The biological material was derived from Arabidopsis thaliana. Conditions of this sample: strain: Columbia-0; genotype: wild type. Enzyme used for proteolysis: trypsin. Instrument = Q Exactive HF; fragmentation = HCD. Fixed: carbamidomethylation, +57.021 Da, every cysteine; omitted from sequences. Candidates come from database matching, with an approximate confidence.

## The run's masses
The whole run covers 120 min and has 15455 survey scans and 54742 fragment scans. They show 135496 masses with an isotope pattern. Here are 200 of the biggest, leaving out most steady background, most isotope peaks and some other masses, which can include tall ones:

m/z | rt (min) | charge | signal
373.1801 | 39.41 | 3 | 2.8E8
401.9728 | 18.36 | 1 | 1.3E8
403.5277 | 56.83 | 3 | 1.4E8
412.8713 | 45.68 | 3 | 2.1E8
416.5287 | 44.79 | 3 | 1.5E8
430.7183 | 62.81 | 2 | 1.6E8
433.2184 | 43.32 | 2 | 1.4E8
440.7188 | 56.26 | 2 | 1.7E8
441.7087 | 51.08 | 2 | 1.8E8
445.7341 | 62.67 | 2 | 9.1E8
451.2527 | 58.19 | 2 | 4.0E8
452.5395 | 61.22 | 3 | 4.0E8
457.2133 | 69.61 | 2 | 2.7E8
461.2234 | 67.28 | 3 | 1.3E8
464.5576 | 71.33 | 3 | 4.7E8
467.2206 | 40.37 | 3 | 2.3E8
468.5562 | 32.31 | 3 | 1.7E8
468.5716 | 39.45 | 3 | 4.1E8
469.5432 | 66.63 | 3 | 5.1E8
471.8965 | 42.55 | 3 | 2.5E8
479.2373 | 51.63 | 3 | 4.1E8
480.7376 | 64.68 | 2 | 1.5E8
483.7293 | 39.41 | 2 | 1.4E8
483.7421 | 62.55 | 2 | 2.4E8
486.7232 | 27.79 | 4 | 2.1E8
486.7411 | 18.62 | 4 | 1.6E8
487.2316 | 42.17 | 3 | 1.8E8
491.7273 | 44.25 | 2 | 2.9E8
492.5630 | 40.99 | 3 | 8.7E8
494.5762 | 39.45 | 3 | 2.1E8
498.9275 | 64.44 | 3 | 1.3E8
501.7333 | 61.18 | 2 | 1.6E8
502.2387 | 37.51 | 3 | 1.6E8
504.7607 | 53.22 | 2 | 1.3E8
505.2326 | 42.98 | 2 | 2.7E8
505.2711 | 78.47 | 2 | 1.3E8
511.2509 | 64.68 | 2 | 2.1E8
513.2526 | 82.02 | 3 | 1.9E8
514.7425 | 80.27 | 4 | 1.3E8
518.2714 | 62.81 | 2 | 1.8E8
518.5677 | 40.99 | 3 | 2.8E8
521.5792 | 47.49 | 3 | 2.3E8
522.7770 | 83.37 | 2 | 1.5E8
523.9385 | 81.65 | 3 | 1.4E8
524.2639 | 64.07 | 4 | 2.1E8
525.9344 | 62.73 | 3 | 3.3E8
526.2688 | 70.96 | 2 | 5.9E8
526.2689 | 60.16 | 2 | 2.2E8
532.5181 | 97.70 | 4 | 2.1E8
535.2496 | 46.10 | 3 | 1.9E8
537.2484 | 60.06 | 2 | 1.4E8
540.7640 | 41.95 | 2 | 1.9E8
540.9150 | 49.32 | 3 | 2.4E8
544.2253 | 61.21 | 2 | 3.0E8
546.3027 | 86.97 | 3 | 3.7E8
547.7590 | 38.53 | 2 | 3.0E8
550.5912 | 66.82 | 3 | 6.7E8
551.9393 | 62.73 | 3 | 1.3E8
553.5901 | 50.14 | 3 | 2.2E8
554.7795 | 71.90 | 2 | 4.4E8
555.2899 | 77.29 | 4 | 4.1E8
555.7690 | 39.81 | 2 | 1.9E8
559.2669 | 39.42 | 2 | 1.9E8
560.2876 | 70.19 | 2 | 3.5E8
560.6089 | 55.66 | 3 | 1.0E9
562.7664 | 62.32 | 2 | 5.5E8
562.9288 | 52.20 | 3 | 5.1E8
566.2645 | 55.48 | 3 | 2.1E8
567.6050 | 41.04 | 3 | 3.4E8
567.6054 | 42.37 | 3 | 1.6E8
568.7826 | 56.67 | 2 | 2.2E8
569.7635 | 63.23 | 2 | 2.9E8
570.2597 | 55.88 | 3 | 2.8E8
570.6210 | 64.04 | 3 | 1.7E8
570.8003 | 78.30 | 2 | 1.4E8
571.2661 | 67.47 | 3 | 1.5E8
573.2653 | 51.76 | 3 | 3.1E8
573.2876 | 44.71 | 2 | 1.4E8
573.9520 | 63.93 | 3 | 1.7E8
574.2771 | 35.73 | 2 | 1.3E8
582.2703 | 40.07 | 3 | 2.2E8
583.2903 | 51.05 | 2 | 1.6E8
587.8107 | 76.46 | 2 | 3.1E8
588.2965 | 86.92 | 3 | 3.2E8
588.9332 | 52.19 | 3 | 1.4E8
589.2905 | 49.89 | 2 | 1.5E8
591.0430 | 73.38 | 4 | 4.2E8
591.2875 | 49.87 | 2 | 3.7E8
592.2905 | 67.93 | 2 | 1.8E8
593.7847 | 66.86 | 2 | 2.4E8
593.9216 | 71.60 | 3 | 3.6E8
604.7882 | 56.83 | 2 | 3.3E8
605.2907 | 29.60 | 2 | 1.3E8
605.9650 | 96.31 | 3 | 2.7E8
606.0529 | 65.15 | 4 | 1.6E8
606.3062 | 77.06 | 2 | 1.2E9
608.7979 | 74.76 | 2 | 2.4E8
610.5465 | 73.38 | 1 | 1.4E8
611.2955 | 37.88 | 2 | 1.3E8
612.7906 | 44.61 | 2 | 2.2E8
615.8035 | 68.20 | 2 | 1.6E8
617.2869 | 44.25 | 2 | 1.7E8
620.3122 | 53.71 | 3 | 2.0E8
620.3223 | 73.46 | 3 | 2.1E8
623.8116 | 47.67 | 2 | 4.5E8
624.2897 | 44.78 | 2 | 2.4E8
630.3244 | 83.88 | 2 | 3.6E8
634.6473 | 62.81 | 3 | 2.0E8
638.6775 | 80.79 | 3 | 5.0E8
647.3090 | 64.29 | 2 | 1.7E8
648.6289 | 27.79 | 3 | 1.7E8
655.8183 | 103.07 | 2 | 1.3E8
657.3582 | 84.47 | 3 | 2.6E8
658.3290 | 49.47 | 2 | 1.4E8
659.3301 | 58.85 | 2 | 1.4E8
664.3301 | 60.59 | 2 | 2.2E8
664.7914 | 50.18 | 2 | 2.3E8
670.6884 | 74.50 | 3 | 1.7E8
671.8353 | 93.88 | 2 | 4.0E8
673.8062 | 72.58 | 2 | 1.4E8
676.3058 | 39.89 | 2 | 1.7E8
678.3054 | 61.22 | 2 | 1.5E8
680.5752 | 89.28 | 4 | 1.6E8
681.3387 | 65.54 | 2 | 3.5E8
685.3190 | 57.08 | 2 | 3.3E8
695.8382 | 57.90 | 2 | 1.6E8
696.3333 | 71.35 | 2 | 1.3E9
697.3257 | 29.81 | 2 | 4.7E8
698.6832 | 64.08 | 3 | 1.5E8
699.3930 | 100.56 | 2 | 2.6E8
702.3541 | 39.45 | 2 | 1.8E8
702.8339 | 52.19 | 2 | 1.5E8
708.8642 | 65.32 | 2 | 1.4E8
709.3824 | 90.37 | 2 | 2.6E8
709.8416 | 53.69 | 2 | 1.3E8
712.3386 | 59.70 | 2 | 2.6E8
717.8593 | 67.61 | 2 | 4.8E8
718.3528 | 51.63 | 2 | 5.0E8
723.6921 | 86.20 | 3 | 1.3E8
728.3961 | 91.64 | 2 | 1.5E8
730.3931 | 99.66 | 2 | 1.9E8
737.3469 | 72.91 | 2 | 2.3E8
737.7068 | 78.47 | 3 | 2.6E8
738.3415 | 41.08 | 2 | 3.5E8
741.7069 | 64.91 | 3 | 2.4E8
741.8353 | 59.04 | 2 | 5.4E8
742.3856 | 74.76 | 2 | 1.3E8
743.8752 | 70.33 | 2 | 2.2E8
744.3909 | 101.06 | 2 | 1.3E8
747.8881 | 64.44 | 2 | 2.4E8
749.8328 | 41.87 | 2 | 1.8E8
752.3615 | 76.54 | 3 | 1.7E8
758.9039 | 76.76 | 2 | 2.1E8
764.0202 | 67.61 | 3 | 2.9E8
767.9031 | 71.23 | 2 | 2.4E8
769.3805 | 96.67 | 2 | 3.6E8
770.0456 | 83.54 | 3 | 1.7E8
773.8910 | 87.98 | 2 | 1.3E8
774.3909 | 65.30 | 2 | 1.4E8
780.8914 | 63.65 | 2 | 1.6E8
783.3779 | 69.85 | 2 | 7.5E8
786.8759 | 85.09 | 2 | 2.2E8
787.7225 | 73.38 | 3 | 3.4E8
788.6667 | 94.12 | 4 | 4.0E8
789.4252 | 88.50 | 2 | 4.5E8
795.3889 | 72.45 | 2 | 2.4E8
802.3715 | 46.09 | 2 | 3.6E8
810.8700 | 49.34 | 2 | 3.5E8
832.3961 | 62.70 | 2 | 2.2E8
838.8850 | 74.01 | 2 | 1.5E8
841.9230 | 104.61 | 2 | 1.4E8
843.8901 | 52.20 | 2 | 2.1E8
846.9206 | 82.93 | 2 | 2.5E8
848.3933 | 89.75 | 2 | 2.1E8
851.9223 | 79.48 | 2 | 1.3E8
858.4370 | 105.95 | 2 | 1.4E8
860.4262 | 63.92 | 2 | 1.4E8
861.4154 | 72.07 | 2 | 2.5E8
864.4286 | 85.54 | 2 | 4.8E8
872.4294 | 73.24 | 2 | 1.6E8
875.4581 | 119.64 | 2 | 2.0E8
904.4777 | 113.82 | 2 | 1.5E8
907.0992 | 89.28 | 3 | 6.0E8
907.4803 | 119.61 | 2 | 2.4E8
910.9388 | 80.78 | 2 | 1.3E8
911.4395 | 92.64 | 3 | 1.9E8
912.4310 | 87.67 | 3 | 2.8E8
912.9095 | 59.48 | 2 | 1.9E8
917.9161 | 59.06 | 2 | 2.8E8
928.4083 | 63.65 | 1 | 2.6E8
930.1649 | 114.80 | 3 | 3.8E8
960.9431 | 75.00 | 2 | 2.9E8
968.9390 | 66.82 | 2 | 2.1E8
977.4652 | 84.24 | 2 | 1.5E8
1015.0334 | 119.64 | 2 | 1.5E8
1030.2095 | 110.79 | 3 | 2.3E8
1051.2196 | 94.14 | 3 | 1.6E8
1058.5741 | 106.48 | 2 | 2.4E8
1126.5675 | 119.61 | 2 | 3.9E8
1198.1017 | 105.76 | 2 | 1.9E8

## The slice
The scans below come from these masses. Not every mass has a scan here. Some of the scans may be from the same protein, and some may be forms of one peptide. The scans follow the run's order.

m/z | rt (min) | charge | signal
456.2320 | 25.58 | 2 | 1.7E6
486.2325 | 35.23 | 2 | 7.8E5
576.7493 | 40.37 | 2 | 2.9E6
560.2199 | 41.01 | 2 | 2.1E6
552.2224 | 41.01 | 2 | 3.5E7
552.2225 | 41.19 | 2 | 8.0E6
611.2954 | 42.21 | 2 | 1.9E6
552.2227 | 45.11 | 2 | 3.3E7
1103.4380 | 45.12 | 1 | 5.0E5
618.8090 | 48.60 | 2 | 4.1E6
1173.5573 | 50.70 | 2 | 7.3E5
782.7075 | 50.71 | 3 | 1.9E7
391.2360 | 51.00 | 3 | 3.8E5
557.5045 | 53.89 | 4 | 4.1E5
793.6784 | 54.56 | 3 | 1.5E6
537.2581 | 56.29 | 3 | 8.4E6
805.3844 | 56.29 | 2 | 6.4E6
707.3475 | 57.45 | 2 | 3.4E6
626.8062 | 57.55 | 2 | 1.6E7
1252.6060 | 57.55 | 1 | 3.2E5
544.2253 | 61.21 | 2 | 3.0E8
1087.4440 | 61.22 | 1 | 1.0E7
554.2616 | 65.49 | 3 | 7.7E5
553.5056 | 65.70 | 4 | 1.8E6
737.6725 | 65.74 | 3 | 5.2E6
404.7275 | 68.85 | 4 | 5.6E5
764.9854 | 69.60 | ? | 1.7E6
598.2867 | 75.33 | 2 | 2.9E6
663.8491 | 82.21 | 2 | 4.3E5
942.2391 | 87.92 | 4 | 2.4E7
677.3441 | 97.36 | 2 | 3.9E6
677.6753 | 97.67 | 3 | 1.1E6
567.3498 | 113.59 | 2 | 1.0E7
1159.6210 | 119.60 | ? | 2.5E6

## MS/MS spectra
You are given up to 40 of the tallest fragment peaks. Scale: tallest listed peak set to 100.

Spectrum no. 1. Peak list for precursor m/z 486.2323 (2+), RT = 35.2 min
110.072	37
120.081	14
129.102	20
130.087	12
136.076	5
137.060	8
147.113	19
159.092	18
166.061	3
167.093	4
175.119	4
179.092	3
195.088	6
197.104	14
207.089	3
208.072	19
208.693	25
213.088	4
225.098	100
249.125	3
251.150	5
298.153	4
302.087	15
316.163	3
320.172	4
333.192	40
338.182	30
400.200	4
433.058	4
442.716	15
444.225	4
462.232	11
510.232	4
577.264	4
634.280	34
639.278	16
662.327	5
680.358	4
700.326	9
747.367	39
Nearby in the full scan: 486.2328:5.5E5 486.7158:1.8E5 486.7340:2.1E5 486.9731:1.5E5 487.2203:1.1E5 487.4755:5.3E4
Suggested sequence: SHLGN(deam)EWK (very high)
From: Small ribosomal subunit protein uS12y (RPS23B, P49201)
Peak labels: 225.098 b2, 333.192 y2, 747.367 y6, 110.072 immonium H, 634.280 y5, 338.182 b3, 129.102 y1-18, 147.113 y1, 159.092 immonium W, 639.278 b6, 442.716 y7^2, 197.104 a2, 130.087 y1-17, 462.232 y3, 251.150 internal HL, 510.232 b5, 577.264 y4, 444.225 y3-18, 320.172 b3-18, 316.163 y2-17, 207.089 b2-18

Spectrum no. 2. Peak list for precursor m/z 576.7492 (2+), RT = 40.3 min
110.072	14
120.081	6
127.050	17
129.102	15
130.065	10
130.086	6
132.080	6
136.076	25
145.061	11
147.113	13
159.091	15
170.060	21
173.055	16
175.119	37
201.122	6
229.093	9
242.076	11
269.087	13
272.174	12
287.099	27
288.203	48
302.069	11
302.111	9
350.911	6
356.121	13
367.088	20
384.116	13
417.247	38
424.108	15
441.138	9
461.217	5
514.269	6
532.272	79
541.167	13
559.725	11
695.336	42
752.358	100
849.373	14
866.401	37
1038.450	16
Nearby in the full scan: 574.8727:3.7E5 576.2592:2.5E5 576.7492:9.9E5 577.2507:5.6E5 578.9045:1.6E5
Suggested sequence: N(deam)GNNGYDEIR (high)
From: Transketolase-2, chloroplastic (TKL-2, F4IW47)
Peak labels: 752.358 y6, 532.272 y4, 288.203 y2, 695.336 y5, 417.247 y3, 175.119 y1, 866.401 y7, 287.099 b3, 136.076 immonium Y, 173.055 b2, 849.373 y7-17, 269.087 b3-18, 384.116 b4-17, 145.061 a2, 229.093 internal NN, 441.138 b5-17

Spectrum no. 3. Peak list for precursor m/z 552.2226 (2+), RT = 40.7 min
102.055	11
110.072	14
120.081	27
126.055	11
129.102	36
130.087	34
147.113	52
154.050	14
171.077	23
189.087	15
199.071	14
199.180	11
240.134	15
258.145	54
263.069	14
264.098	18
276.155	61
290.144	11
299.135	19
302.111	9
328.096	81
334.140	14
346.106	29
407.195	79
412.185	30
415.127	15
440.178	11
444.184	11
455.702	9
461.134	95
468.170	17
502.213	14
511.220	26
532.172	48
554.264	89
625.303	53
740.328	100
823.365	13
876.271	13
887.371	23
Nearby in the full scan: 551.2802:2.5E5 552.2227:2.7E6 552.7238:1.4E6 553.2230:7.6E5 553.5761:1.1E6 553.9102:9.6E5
Suggested sequence: ESM(ox)DAFMEK (very high)
From: Argininosuccinate synthase, chloroplastic (At4g24830, Q9SZX3)
Peak labels: 740.328 y6, 461.134 b4-18, 554.264 y4, 407.195 y3, 276.155 y2, 258.145 y2-18, 625.303 y5, 147.113 y1, 532.172 b5-18, 129.102 y1-18, 130.087 y1-17, 412.185 y7-64^2, 346.106 b3-18, 120.081 immonium F, 887.371 y7, 189.087 a2, 263.069 internal M(ox)D, 334.140 internal DAF, 199.071 b2-18, 823.365 y7-64, 102.055 a1, 444.184 y7^2

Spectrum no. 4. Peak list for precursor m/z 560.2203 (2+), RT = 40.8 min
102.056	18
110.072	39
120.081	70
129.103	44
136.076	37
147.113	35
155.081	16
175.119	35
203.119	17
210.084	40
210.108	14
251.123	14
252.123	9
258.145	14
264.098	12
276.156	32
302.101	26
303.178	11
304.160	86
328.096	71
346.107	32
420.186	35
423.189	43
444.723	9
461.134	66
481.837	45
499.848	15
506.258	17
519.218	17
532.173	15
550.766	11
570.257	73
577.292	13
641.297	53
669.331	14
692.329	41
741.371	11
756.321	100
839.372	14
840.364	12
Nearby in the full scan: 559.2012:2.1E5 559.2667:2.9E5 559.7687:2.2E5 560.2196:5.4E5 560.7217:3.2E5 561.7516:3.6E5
Against scan 3, this peptide measures about 16.00 Da heavier. The peaks in common include that scan's y1 and y2. Shifted by that mass: that scan's y3 to 423.189, y4 to 570.257, y5 to 641.297, y6 to 756.321.
Suggested sequence: ESM(ox)DAFM(ox)EK (very high)
From: Argininosuccinate synthase, chloroplastic (At4g24830, Q9SZX3)
Peak labels: 756.321 y6, 570.257 y4, 120.081 immonium F, 461.134 b4-18, 641.297 y5, 129.103 y1-18, 423.189 y3, 692.329 y6-64, 147.113 y1, 276.156 y2, 346.107 b3-18, 102.056 a1, 506.258 y4-64, 532.173 b5-18, 258.145 y2-18

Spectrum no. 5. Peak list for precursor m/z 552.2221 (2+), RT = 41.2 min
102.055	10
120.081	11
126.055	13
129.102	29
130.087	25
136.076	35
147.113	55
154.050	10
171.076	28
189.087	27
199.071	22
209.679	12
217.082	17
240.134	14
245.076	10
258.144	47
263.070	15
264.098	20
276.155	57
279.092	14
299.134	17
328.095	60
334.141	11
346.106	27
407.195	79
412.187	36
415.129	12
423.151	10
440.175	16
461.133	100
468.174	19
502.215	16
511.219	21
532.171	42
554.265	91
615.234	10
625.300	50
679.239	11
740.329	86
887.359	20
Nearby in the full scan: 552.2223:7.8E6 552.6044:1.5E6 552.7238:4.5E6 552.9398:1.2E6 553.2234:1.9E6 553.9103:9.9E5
The same precursor as scan 3. The peaks in common include that scan's y1, y2, y3, y4, y5, y6 and y7.
Suggested sequence: ESM(ox)DAFMEK (very high)
From: Argininosuccinate synthase, chloroplastic (At4g24830, Q9SZX3)
Peak labels: 461.133 b4-18, 554.265 y4, 740.329 y6, 407.195 y3, 276.155 y2, 147.113 y1, 625.300 y5, 258.144 y2-18, 532.171 b5-18, 129.102 y1-18, 346.106 b3-18, 189.087 a2, 130.087 y1-17, 199.071 b2-18, 887.359 y7, 217.082 b2, 263.070 internal M(ox)D, 679.239 b6-18, 334.141 internal DAF, 120.081 immonium F, 102.055 a1

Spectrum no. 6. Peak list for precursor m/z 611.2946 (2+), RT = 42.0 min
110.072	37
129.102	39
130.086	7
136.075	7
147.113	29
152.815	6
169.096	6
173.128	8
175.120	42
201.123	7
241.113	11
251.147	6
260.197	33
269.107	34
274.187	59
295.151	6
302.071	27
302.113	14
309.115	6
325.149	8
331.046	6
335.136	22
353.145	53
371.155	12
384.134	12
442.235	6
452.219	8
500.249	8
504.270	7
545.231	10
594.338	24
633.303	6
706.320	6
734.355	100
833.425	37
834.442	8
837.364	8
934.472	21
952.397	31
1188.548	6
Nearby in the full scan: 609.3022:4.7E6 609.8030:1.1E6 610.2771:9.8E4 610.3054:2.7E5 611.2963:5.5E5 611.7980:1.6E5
Suggested sequence: EGTTVTEEDIK (very high)
From: Oxalate--CoA ligase (AAE3, Q9SMT7)
Peak labels: 734.355 y6, 129.102 y1-18, 833.425 y7, 260.197 y2, 147.113 y1, 934.472 y8, 371.155 b4-18, 504.270 y4, 130.086 y1-17, 633.303 y5

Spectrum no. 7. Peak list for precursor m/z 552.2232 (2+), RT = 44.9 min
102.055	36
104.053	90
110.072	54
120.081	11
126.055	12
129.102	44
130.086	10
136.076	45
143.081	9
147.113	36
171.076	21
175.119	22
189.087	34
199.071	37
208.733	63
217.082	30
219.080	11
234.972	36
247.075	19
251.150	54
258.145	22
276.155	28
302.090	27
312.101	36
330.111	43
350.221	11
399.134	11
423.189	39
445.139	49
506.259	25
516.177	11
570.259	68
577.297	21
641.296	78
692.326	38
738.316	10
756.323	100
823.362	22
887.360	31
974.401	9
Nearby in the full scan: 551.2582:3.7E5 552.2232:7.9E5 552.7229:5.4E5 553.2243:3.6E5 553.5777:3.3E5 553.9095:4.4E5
The same precursor as scan 3, but 4 min later. A modification may sit on another residue here, which would move the fragments between the two sites. Recurring here: that scan's y1, y2 and y7.
Suggested sequence: ESMDAFM(ox)EK (very high)
From: Argininosuccinate synthase, chloroplastic (At4g24830, Q9SZX3)
Peak labels: 756.323 y6, 104.053 immonium M, 641.296 y5, 570.259 y4, 445.139 b4-18, 129.102 y1-18, 330.111 b3-18, 423.189 y3, 692.326 y6-64, 199.071 b2-18, 147.113 y1, 102.055 a1, 189.087 a2, 887.360 y7, 217.082 b2, 276.155 y2, 506.259 y4-64, 823.362 y7-64, 258.145 y2-18, 577.297 y5-64, 247.075 internal MD, 120.081 immonium F, 516.177 b5-18, 219.080 internal SM, 738.316 y6-18, 130.086 y1-17, 974.401 y8

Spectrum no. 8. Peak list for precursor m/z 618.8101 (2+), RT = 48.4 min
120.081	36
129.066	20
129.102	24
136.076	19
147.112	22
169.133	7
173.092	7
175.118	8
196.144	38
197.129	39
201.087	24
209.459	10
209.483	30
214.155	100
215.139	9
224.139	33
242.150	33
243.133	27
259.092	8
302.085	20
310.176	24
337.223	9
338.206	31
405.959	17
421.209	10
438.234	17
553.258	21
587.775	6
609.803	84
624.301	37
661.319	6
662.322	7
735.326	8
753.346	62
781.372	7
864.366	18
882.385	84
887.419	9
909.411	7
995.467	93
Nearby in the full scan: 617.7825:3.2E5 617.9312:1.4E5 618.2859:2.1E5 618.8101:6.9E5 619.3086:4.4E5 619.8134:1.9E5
Suggested sequence: QIIEEADQYK (very high)
From: Clathrin light chain 2 (CLC2, O04209)
Peak labels: 214.155 a2, 995.467 y8, 609.803 precursor-18^2, 882.385 y7, 753.346 y6, 624.301 y5, 242.150 b2, 224.139 b2-18, 338.206 b3-17, 243.133 internal IE, 201.087 internal EA, 129.102 y1-18, 310.176 y2, 147.112 y1, 553.258 y4, 136.076 immonium Y, 864.366 y7-18, 438.234 y3, 421.209 y3-17, 215.139 internal IE-28, 337.223 b3-18, 259.092 internal EE, 735.326 y6-18, 173.092 internal EA-28, 781.372 b7-18

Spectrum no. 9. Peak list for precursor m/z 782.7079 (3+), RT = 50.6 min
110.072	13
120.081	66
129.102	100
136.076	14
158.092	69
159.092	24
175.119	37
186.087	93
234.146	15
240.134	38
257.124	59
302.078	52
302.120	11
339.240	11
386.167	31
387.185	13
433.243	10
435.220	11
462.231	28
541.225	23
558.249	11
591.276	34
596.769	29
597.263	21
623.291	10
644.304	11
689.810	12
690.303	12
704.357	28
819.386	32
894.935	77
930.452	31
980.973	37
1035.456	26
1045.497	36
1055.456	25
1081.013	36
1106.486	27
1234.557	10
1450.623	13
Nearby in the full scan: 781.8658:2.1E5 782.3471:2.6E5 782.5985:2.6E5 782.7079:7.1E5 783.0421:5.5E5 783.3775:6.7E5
Suggested sequence: NAAETAPIKSEQASEDLETADR (very high)
From: Replication factor C subunit 1 (AT9943_LOCUS19747, A0A7G2FCM3)
Peak labels: 186.087 b2, 894.935 y16^2, 158.092 a2, 257.124 b3, 980.973 y18^2, 175.119 y1, 1081.013 y20^2, 1045.497 y19^2, 591.276 y5, 819.386 y7, 386.167 b4, 930.452 y17^2, 704.357 y6, 462.231 y4, 1106.486 y10, 1035.456 y9, 541.225 b6-17, 1450.623 y13, 339.240 internal PIK, 558.249 b6, 1234.557 y11

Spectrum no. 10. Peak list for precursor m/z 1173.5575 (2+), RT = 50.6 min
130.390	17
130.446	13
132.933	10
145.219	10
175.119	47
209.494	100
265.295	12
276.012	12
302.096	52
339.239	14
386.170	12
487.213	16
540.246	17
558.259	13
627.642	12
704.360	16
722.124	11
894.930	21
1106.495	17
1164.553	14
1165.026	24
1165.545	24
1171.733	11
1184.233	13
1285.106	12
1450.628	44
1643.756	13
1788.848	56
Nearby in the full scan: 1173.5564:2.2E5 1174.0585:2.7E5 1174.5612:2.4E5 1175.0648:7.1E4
Same neutral mass as scan 9, in a different charge state and at about the same time. Shared peaks include that scan's b4, b6, y1, y6, y10, y13 and y16^2.
Suggested sequence: NAAETAPIKSEQASEDLETADR (high)
From: Replication factor C subunit 1 (AT9943_LOCUS19747, A0A7G2FCM3)
Peak labels: 1788.848 y16, 175.119 y1, 1450.628 y13, 1165.026 precursor-17^2, 894.930 y16^2, 540.246 b6-18, 1106.495 y10, 704.360 y6, 487.213 b5, 1164.553 precursor-18^2, 339.239 internal PIK, 558.259 b6, 386.170 b4

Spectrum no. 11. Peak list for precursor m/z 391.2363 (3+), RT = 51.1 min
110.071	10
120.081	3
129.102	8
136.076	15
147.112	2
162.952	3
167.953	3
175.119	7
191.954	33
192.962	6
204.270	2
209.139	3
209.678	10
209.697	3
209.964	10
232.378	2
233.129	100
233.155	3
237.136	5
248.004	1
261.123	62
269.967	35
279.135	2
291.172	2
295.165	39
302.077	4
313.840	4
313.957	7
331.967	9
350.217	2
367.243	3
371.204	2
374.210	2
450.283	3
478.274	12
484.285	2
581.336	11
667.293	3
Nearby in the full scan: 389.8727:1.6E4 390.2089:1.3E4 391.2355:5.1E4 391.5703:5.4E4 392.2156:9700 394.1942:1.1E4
Suggested sequence: HVLQLPLSHK (high)
From: Elongator complex protein 2 (ELP2, F4I1S7)
Peak labels: 478.274 b4, 581.336 y5, 110.071 immonium H, 129.102 y1-18, 237.136 b2, 209.139 a2, 350.217 b3, 371.204 y3, 147.112 y1, 291.172 y5^2, 484.285 y4

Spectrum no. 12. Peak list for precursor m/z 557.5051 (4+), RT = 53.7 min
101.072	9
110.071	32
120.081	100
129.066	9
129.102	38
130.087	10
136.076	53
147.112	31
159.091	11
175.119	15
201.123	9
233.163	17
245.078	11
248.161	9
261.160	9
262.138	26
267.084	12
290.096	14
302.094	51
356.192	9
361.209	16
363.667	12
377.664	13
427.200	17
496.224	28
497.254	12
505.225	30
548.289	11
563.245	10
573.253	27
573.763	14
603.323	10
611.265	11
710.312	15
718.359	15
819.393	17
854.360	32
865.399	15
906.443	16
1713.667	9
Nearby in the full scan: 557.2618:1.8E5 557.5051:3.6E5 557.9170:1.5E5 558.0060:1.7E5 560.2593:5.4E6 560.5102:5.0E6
Suggested sequence: GTHSHAYVSSFM(ox)STDEIVDK (high)
From: Nicotinate phosphoribosyltransferase 2 (NAPRT2, Q84WV8)
Peak labels: 120.081 immonium F, 136.076 immonium Y, 129.102 y1-18, 110.071 immonium H, 147.112 y1, 505.225 b10-18^2, 573.253 b6-18, 262.138 y2, 427.200 b8^2, 819.393 y7, 906.443 y8, 361.209 y3, 718.359 y6, 377.664 b7^2, 245.078 internal DE, 130.087 y1-17, 603.323 y5

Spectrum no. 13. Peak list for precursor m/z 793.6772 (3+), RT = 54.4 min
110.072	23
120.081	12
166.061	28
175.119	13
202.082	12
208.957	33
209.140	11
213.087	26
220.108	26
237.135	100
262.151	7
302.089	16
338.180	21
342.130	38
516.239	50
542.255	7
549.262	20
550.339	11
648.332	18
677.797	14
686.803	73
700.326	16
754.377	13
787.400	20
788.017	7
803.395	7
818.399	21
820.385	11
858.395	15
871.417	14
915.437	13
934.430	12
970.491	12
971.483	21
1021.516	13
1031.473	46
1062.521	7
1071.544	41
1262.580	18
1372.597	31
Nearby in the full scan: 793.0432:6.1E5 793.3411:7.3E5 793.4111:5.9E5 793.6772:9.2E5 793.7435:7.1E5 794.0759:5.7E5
Suggested sequence: no reliable match

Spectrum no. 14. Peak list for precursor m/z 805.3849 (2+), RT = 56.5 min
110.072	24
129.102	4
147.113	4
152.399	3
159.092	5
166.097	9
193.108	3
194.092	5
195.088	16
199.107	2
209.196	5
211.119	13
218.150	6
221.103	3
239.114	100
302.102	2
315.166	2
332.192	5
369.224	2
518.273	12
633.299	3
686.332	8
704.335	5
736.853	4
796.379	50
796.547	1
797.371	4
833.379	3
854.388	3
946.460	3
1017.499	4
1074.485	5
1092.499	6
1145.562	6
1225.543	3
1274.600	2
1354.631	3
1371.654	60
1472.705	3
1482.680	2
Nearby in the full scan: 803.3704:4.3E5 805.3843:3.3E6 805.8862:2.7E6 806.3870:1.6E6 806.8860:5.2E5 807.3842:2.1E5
Suggested sequence: HTPEGAALEADWNAK (very high)
From: Transketolase-2, chloroplastic (TKL-2, F4IW47)
Peak labels: 239.114 b2, 1371.654 y13, 796.379 precursor-18^2, 110.072 immonium H, 211.119 a2, 518.273 y4, 686.332 y13^2, 218.150 y2, 1145.562 y11, 1092.499 b11, 704.335 y6, 332.192 y3, 1074.485 b11-18, 159.092 immonium W, 147.113 y1, 736.853 y14^2, 129.102 y1-18, 1017.499 y9, 833.379 y7, 1354.631 y13-17, 946.460 y8, 1472.705 y14, 633.299 y5, 221.103 b2-18, 315.166 y3-17, 1274.600 y12, 199.107 internal TP

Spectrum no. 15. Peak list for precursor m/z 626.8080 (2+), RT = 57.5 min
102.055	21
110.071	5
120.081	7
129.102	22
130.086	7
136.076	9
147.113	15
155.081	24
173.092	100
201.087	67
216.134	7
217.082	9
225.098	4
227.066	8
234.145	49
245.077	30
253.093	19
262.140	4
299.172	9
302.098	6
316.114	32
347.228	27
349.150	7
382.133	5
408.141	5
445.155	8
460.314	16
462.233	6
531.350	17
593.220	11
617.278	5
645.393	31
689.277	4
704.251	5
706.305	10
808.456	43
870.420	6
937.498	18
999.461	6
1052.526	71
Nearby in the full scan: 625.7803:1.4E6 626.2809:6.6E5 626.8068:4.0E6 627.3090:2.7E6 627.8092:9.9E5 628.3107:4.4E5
Suggested sequence: AEDEYNALISK (very high)
From: Structural maintenance of chromosomes protein 2-1 (SMC2-1, Q9C5Y4)
Peak labels: 173.092 a2, 1052.526 y9, 201.087 b2, 234.145 y2, 808.456 y7, 316.114 b3, 645.393 y6, 245.077 internal ED, 347.228 y3, 129.102 y1-18, 102.055 immonium E, 937.498 y8, 531.350 y5, 460.314 y4, 147.113 y1, 217.082 internal ED-28, 136.076 immonium Y, 299.172 internal NAL, 445.155 b4, 227.066 internal ED-18, 349.150 internal YNA, 216.134 y2-18, 130.086 y1-17, 462.233 internal YNAL, 408.141 internal DEY, 704.251 b6-18

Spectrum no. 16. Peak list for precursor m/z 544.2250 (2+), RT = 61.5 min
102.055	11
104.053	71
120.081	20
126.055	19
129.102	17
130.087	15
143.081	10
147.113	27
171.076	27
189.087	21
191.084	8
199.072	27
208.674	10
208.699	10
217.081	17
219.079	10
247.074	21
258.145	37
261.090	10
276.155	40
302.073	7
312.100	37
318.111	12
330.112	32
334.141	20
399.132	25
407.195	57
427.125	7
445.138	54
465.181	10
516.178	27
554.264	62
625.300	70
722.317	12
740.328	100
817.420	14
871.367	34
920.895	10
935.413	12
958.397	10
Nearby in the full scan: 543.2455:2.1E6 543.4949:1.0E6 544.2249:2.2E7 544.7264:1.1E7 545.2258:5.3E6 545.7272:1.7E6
Relative to scan 5, the neutral mass is about 15.99 Da lighter. Recurring here: that scan's b2, y1, y2, y3, y4, y5 and y6. Shifted by that mass: scan 5's y7 to 871.367.
Suggested sequence: ESMDAFMEK (very high)
From: Argininosuccinate synthase, chloroplastic (At4g24830, Q9SZX3)
Peak labels: 740.328 y6, 104.053 immonium M, 625.300 y5, 554.264 y4, 407.195 y3, 445.138 b4-18, 276.155 y2, 258.145 y2-18, 871.367 y7, 330.112 b3-18, 147.113 y1, 516.178 b5-18, 199.072 b2-18, 189.087 a2, 247.074 internal MD, 334.141 internal DAF, 120.081 immonium F, 217.081 b2, 129.102 y1-18, 130.087 y1-17, 722.317 y6-18, 318.111 internal MDA, 102.055 a1, 219.079 internal SM, 261.090 internal ME, 958.397 y8, 465.181 internal MDAF, 191.084 internal SM-28

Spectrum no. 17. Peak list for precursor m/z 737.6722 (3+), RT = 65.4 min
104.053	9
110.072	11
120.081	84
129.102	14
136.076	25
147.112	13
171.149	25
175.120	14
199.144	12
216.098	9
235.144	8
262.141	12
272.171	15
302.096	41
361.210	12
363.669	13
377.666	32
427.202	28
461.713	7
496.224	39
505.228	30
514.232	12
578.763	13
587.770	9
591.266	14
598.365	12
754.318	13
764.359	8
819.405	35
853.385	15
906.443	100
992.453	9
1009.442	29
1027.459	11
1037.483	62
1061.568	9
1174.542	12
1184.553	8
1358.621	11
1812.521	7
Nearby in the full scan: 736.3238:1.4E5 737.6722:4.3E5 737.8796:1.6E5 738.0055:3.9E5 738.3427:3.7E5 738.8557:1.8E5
Relative to scan 12, the neutral mass is about 16.00 Da lighter. Shared peaks include scan 12's b7^2, b8^2, y1, y2, y3, y7 and y8.
Suggested sequence: GTHSHAYVSSFMSTDEIVDK (very high)
From: Nicotinate phosphoribosyltransferase 2 (NAPRT2, Q84WV8)
Peak labels: 906.443 y8, 120.081 immonium F, 1037.483 y9, 819.405 y7, 377.666 b7^2, 505.228 b10-18^2, 1009.442 b10-18, 427.202 b8^2, 136.076 immonium Y, 853.385 b8, 129.102 y1-18, 591.266 b6, 578.763 b11-18^2, 147.112 y1, 754.318 b7, 514.232 b10^2, 361.210 y3, 1174.542 b11, 262.141 y2, 110.072 immonium H, 1358.621 y12, 1027.459 b10, 587.770 b11^2, 104.053 immonium M, 1184.553 y10, 461.713 b9-18^2

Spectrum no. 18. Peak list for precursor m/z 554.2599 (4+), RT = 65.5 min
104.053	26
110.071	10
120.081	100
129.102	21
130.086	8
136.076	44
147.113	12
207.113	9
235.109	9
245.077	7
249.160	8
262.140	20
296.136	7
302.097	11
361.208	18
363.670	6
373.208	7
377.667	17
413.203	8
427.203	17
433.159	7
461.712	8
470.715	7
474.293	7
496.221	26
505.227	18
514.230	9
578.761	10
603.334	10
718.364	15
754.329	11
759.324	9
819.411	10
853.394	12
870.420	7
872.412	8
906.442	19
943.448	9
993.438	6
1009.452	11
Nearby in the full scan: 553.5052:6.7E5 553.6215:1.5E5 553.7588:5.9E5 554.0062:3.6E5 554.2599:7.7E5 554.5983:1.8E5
Suggested sequence: GTHSHAYVSSFMSTDEIVDK picked at isotope +3 (very high)
From: Nicotinate phosphoribosyltransferase 2 (NAPRT2, Q84WV8)
Peak labels: 120.081 immonium F, 136.076 immonium Y, 104.053 immonium M, 129.102 y1-18, 262.140 y2, 906.442 y8, 361.208 y3, 505.227 b10-18^2, 377.667 b7^2, 427.203 b8^2, 718.364 y6, 853.394 b8, 147.113 y1, 754.329 b7, 1009.452 b10-18, 819.411 y7, 578.761 b11-18^2, 110.071 immonium H, 603.334 y5, 514.230 b10^2, 207.113 internal AY-28, 235.109 internal AY, 461.712 b9-18^2, 130.086 y1-17, 433.159 internal STDE, 474.293 y4, 245.077 internal DE, 470.715 b9^2, 296.136 b3

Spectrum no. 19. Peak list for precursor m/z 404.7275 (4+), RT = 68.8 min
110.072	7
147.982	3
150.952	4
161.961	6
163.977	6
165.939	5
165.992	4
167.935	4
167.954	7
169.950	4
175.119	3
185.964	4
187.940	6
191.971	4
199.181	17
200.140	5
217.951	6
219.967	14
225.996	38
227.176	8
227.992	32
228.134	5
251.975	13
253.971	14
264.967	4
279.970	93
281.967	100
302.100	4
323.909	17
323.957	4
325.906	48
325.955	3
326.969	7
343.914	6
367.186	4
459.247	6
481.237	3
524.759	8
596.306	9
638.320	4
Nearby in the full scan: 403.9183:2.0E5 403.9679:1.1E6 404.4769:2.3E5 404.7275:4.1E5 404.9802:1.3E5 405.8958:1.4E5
Suggested sequence: LIINISDIHHHFR picked at isotope +1 (high)
From: DNA replication licensing factor MCM3 (MCM3, Q9FL33)
Peak labels: 199.181 a2, 596.306 y4, 524.759 y8^2, 227.176 b2, 110.072 immonium H, 459.247 y3, 638.320 y10^2, 367.186 y5^2, 175.119 y1, 481.237 y7^2

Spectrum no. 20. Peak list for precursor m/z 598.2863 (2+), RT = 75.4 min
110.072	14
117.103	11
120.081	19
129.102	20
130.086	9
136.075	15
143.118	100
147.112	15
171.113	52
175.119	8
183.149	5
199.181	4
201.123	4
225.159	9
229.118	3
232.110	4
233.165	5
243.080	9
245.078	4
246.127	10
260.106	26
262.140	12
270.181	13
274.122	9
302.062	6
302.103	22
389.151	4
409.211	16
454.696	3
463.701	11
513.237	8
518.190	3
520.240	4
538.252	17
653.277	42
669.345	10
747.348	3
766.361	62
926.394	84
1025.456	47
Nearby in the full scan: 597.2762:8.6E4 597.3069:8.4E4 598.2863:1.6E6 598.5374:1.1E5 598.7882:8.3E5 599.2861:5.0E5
Suggested sequence: GIVCIDEFDK (very high)
From: DNA replication licensing factor MCM3 (MCM3, Q9FL33)
Peak labels: 143.118 a2, 926.394 y7, 766.361 y6, 171.113 b2, 1025.456 y8, 653.277 y5, 260.106 internal VC, 129.102 y1-18, 120.081 immonium F, 538.252 y4, 409.211 y3, 147.112 y1, 270.181 b3, 262.140 y2, 463.701 y7^2, 246.127 internal CI-28, 130.086 y1-17, 274.122 internal CI, 513.237 y8^2, 232.110 internal VC-28, 520.240 y4-18, 201.123 internal ID-28, 389.151 internal CID, 245.078 internal DE, 518.190 internal CIDE, 454.696 y7-18^2, 229.118 internal ID

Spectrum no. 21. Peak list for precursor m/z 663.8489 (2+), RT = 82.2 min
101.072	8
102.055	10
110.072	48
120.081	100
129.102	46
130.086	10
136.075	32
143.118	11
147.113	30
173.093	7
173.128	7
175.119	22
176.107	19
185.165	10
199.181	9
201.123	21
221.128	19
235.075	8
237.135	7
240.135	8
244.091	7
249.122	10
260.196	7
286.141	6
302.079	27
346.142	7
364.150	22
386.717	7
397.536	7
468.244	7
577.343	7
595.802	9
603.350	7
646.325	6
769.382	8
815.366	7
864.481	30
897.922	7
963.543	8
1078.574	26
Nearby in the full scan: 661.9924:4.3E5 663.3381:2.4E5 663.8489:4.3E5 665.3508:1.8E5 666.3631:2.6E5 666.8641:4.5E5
Suggested sequence: FTDVYAQLELK (high)
From: Structural maintenance of chromosomes protein 2-1 (SMC2-1, Q9C5Y4)
Peak labels: 120.081 immonium F, 129.102 y1-18, 136.075 immonium Y, 864.481 y7, 147.113 y1, 1078.574 y9, 364.150 b3, 221.128 a2, 102.055 immonium E, 249.122 b2, 130.086 y1-17, 963.543 y8, 101.072 immonium Q, 260.196 y2, 346.142 b3-18

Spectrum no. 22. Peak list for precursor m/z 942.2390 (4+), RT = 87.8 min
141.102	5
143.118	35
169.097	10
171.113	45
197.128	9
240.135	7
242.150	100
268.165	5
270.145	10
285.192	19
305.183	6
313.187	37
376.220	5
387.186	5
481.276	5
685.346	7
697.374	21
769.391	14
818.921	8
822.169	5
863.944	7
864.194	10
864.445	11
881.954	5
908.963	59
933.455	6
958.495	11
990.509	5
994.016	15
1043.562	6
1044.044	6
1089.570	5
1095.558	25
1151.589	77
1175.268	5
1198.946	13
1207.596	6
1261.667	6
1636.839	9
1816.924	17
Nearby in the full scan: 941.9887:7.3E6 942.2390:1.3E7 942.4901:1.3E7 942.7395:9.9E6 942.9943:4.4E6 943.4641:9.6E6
Suggested sequence: AVAAPAPEATEEKVVSEVAVPETEVTAVKEEEVATGK picked at isotope +1 (high)
From: Patellin-2 (PATL2, Q56ZI2)
Peak labels: 242.150 b3, 1151.589 y22^2, 908.963 y17^2, 171.113 b2, 313.187 b4, 143.118 a2, 1095.558 y31^3, 285.192 a4, 1816.924 y17, 994.016 y19^2, 1198.946 y35^3, 958.495 y18^2, 169.097 internal AP, 1636.839 b32-18^2, 197.128 internal VP, 240.135 internal AAP, 305.183 y3, 1261.667 y12, 1175.268 y34^3, 481.276 b6, 376.220 y4, 387.186 internal EEK, 990.509 y9, 268.165 internal AVP, 1089.570 y10, 141.102 internal AP-28

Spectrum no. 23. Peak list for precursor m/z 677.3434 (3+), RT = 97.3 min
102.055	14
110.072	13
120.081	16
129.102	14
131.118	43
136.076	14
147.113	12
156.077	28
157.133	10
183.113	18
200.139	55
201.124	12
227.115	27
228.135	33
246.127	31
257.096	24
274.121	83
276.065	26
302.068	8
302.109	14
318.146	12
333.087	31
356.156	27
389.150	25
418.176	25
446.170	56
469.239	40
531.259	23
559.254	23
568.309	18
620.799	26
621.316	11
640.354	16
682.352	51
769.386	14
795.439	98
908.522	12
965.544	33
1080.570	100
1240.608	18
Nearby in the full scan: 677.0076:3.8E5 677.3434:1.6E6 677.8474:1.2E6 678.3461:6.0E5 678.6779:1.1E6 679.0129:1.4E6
Suggested sequence: NLGPYVATMAEIEGLDAHK picked at isotope +1 (low)
From: Histidinol dehydrogenase, chloroplastic (HISN8, Q9C5U8), if the peptide is right
Peak labels: 200.139 a2, 228.135 b2, 102.055 immonium E, 136.076 immonium Y, 769.386 y7, 129.102 y1-18, 110.072 immonium H, 147.113 y1

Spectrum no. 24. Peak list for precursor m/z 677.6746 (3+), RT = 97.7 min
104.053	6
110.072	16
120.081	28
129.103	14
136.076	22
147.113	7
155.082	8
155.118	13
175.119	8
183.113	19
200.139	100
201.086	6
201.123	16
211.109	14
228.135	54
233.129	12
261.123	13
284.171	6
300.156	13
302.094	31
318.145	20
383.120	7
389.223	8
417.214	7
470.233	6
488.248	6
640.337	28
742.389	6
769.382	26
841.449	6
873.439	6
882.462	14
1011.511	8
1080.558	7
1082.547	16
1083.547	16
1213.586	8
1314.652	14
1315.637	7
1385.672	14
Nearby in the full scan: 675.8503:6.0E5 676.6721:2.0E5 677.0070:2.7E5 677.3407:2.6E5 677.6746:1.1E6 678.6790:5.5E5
Suggested sequence: NLGPYVATMAEIEGLDAHK picked at isotope +2 (very high)
From: Histidinol dehydrogenase, chloroplastic (HISN8, Q9C5U8)
Peak labels: 200.139 a2, 228.135 b2, 640.337 y6, 769.382 y7, 136.076 immonium Y, 318.145 internal GPY, 110.072 immonium H, 1083.547 y10 M+1, 1082.547 y10, 1385.672 y13, 129.103 y1-18, 211.109 b2-17, 882.462 y8, 261.123 internal PY, 300.156 internal IEG, 233.129 internal PY-28, 155.082 internal GP, 1213.586 y11, 1011.511 y9, 147.113 y1, 417.214 internal GPYV, 284.171 y2, 470.233 y4, 104.053 immonium M, 201.086 internal AE

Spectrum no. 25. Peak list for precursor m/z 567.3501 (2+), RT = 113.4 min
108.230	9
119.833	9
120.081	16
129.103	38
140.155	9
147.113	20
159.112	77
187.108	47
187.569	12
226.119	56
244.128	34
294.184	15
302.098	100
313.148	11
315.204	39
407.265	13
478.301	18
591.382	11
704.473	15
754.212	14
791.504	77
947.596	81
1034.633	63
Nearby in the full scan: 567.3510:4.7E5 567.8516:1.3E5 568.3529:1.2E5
Suggested sequence: VSGVSLLALFK (very high)
From: Small ribosomal subunit protein uS12y (RPS23B, P49201) (or a close relative)
Peak labels: 947.596 y9, 159.112 a2, 791.504 y7, 1034.633 y10, 226.119 b3-18, 187.108 b2, 129.103 y1-18, 244.128 b3, 147.113 y1, 478.301 y4, 120.081 immonium F, 294.184 y2, 704.473 y6, 407.265 y3, 591.382 y5

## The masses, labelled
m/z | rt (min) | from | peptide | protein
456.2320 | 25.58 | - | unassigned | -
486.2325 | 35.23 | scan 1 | SHLGN(deam)EWK | RPS23B
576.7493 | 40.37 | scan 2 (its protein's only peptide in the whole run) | N(deam)GNNGYDEIR | TKL-2 (rests on one peptide)
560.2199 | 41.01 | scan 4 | ESM(ox)DAFM(ox)EK | At4g24830
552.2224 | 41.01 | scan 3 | ESM(ox)DAFMEK | At4g24830
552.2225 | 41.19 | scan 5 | ESM(ox)DAFMEK | At4g24830
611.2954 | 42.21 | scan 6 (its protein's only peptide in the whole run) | EGTTVTEEDIK | AAE3 (rests on one peptide)
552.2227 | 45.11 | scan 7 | ESMDAFM(ox)EK | At4g24830
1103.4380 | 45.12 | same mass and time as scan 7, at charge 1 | ESMDAFM(ox)EK | At4g24830
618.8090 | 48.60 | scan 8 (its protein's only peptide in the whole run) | QIIEEADQYK | CLC2 (rests on one peptide)
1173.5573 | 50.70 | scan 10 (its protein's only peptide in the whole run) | NAAETAPIKSEQASEDLETADR | Replication factor C subunit 1 (A0A7G2FCM3) (rests on one peptide)
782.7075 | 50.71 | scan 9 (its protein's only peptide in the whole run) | NAAETAPIKSEQASEDLETADR | Replication factor C subunit 1 (A0A7G2FCM3) (rests on one peptide)
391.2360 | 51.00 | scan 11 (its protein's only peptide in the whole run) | HVLQLPLSHK | ELP2 (rests on one peptide)
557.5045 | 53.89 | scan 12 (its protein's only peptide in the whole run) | GTHSHAYVSSFM(ox)STDEIVDK | NAPRT2 (rests on one peptide)
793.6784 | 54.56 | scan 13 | unassigned | -
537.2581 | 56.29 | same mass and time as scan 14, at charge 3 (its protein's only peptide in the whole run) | HTPEGAALEADWNAK | TKL-2 (rests on one peptide)
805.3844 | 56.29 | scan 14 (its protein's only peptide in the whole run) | HTPEGAALEADWNAK | TKL-2 (rests on one peptide)
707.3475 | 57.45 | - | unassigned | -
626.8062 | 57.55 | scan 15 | AEDEYNALISK | SMC2-1
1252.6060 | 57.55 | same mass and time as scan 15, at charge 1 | AEDEYNALISK | SMC2-1
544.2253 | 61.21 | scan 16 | ESMDAFMEK | At4g24830
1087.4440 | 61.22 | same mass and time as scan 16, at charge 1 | ESMDAFMEK | At4g24830
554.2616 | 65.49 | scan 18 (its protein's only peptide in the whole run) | GTHSHAYVSSFMSTDEIVDK picked at isotope +3 | NAPRT2 (rests on one peptide)
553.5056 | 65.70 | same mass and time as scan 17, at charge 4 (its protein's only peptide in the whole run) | GTHSHAYVSSFMSTDEIVDK | NAPRT2 (rests on one peptide)
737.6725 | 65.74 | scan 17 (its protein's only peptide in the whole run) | GTHSHAYVSSFMSTDEIVDK | NAPRT2 (rests on one peptide)
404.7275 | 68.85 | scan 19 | LIINISDIHHHFR picked at isotope +1 | MCM3
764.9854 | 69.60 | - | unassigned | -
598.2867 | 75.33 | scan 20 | GIVCIDEFDK | MCM3
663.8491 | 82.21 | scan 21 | FTDVYAQLELK | SMC2-1
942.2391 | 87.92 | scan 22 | AVAAPAPEATEEKVVSEVAVPETEVTAVKEEEVATGK picked at isotope +1 | PATL2
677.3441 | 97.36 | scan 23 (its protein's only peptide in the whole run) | NLGPYVATMAEIEGLDAHK picked at isotope +1 (uncertain) | HISN8, if the peptide is right (rests on one peptide)
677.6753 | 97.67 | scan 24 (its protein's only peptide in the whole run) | NLGPYVATMAEIEGLDAHK picked at isotope +2 | HISN8 (rests on one peptide)
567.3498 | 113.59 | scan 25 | VSGVSLLALFK | RPS23B (or a close relative)
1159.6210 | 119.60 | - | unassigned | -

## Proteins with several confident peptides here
- Scans 1 and 25: 2 peptides of Small ribosomal subunit protein uS12y (RPS23B, P49201). These scans cover residues 30-37 and 124-134 of its 142 residues. 1 of the peptides could also come from a close relative.
- Scans 2 and 14: 2 peptides of Transketolase-2, chloroplastic (TKL-2, F4IW47). These scans cover residues 295-304 and 376-390 of its 741 residues.
- Scans 15 and 21: 2 peptides of Structural maintenance of chromosomes protein 2-1 (SMC2-1, Q9C5Y4). These scans cover residues 710-720 and 992-1002 of its 1175 residues.
- Scans 19 and 20: 2 peptides of DNA replication licensing factor MCM3 (MCM3, Q9FL33). These scans cover residues 38-50 and 394-403 of its 776 residues.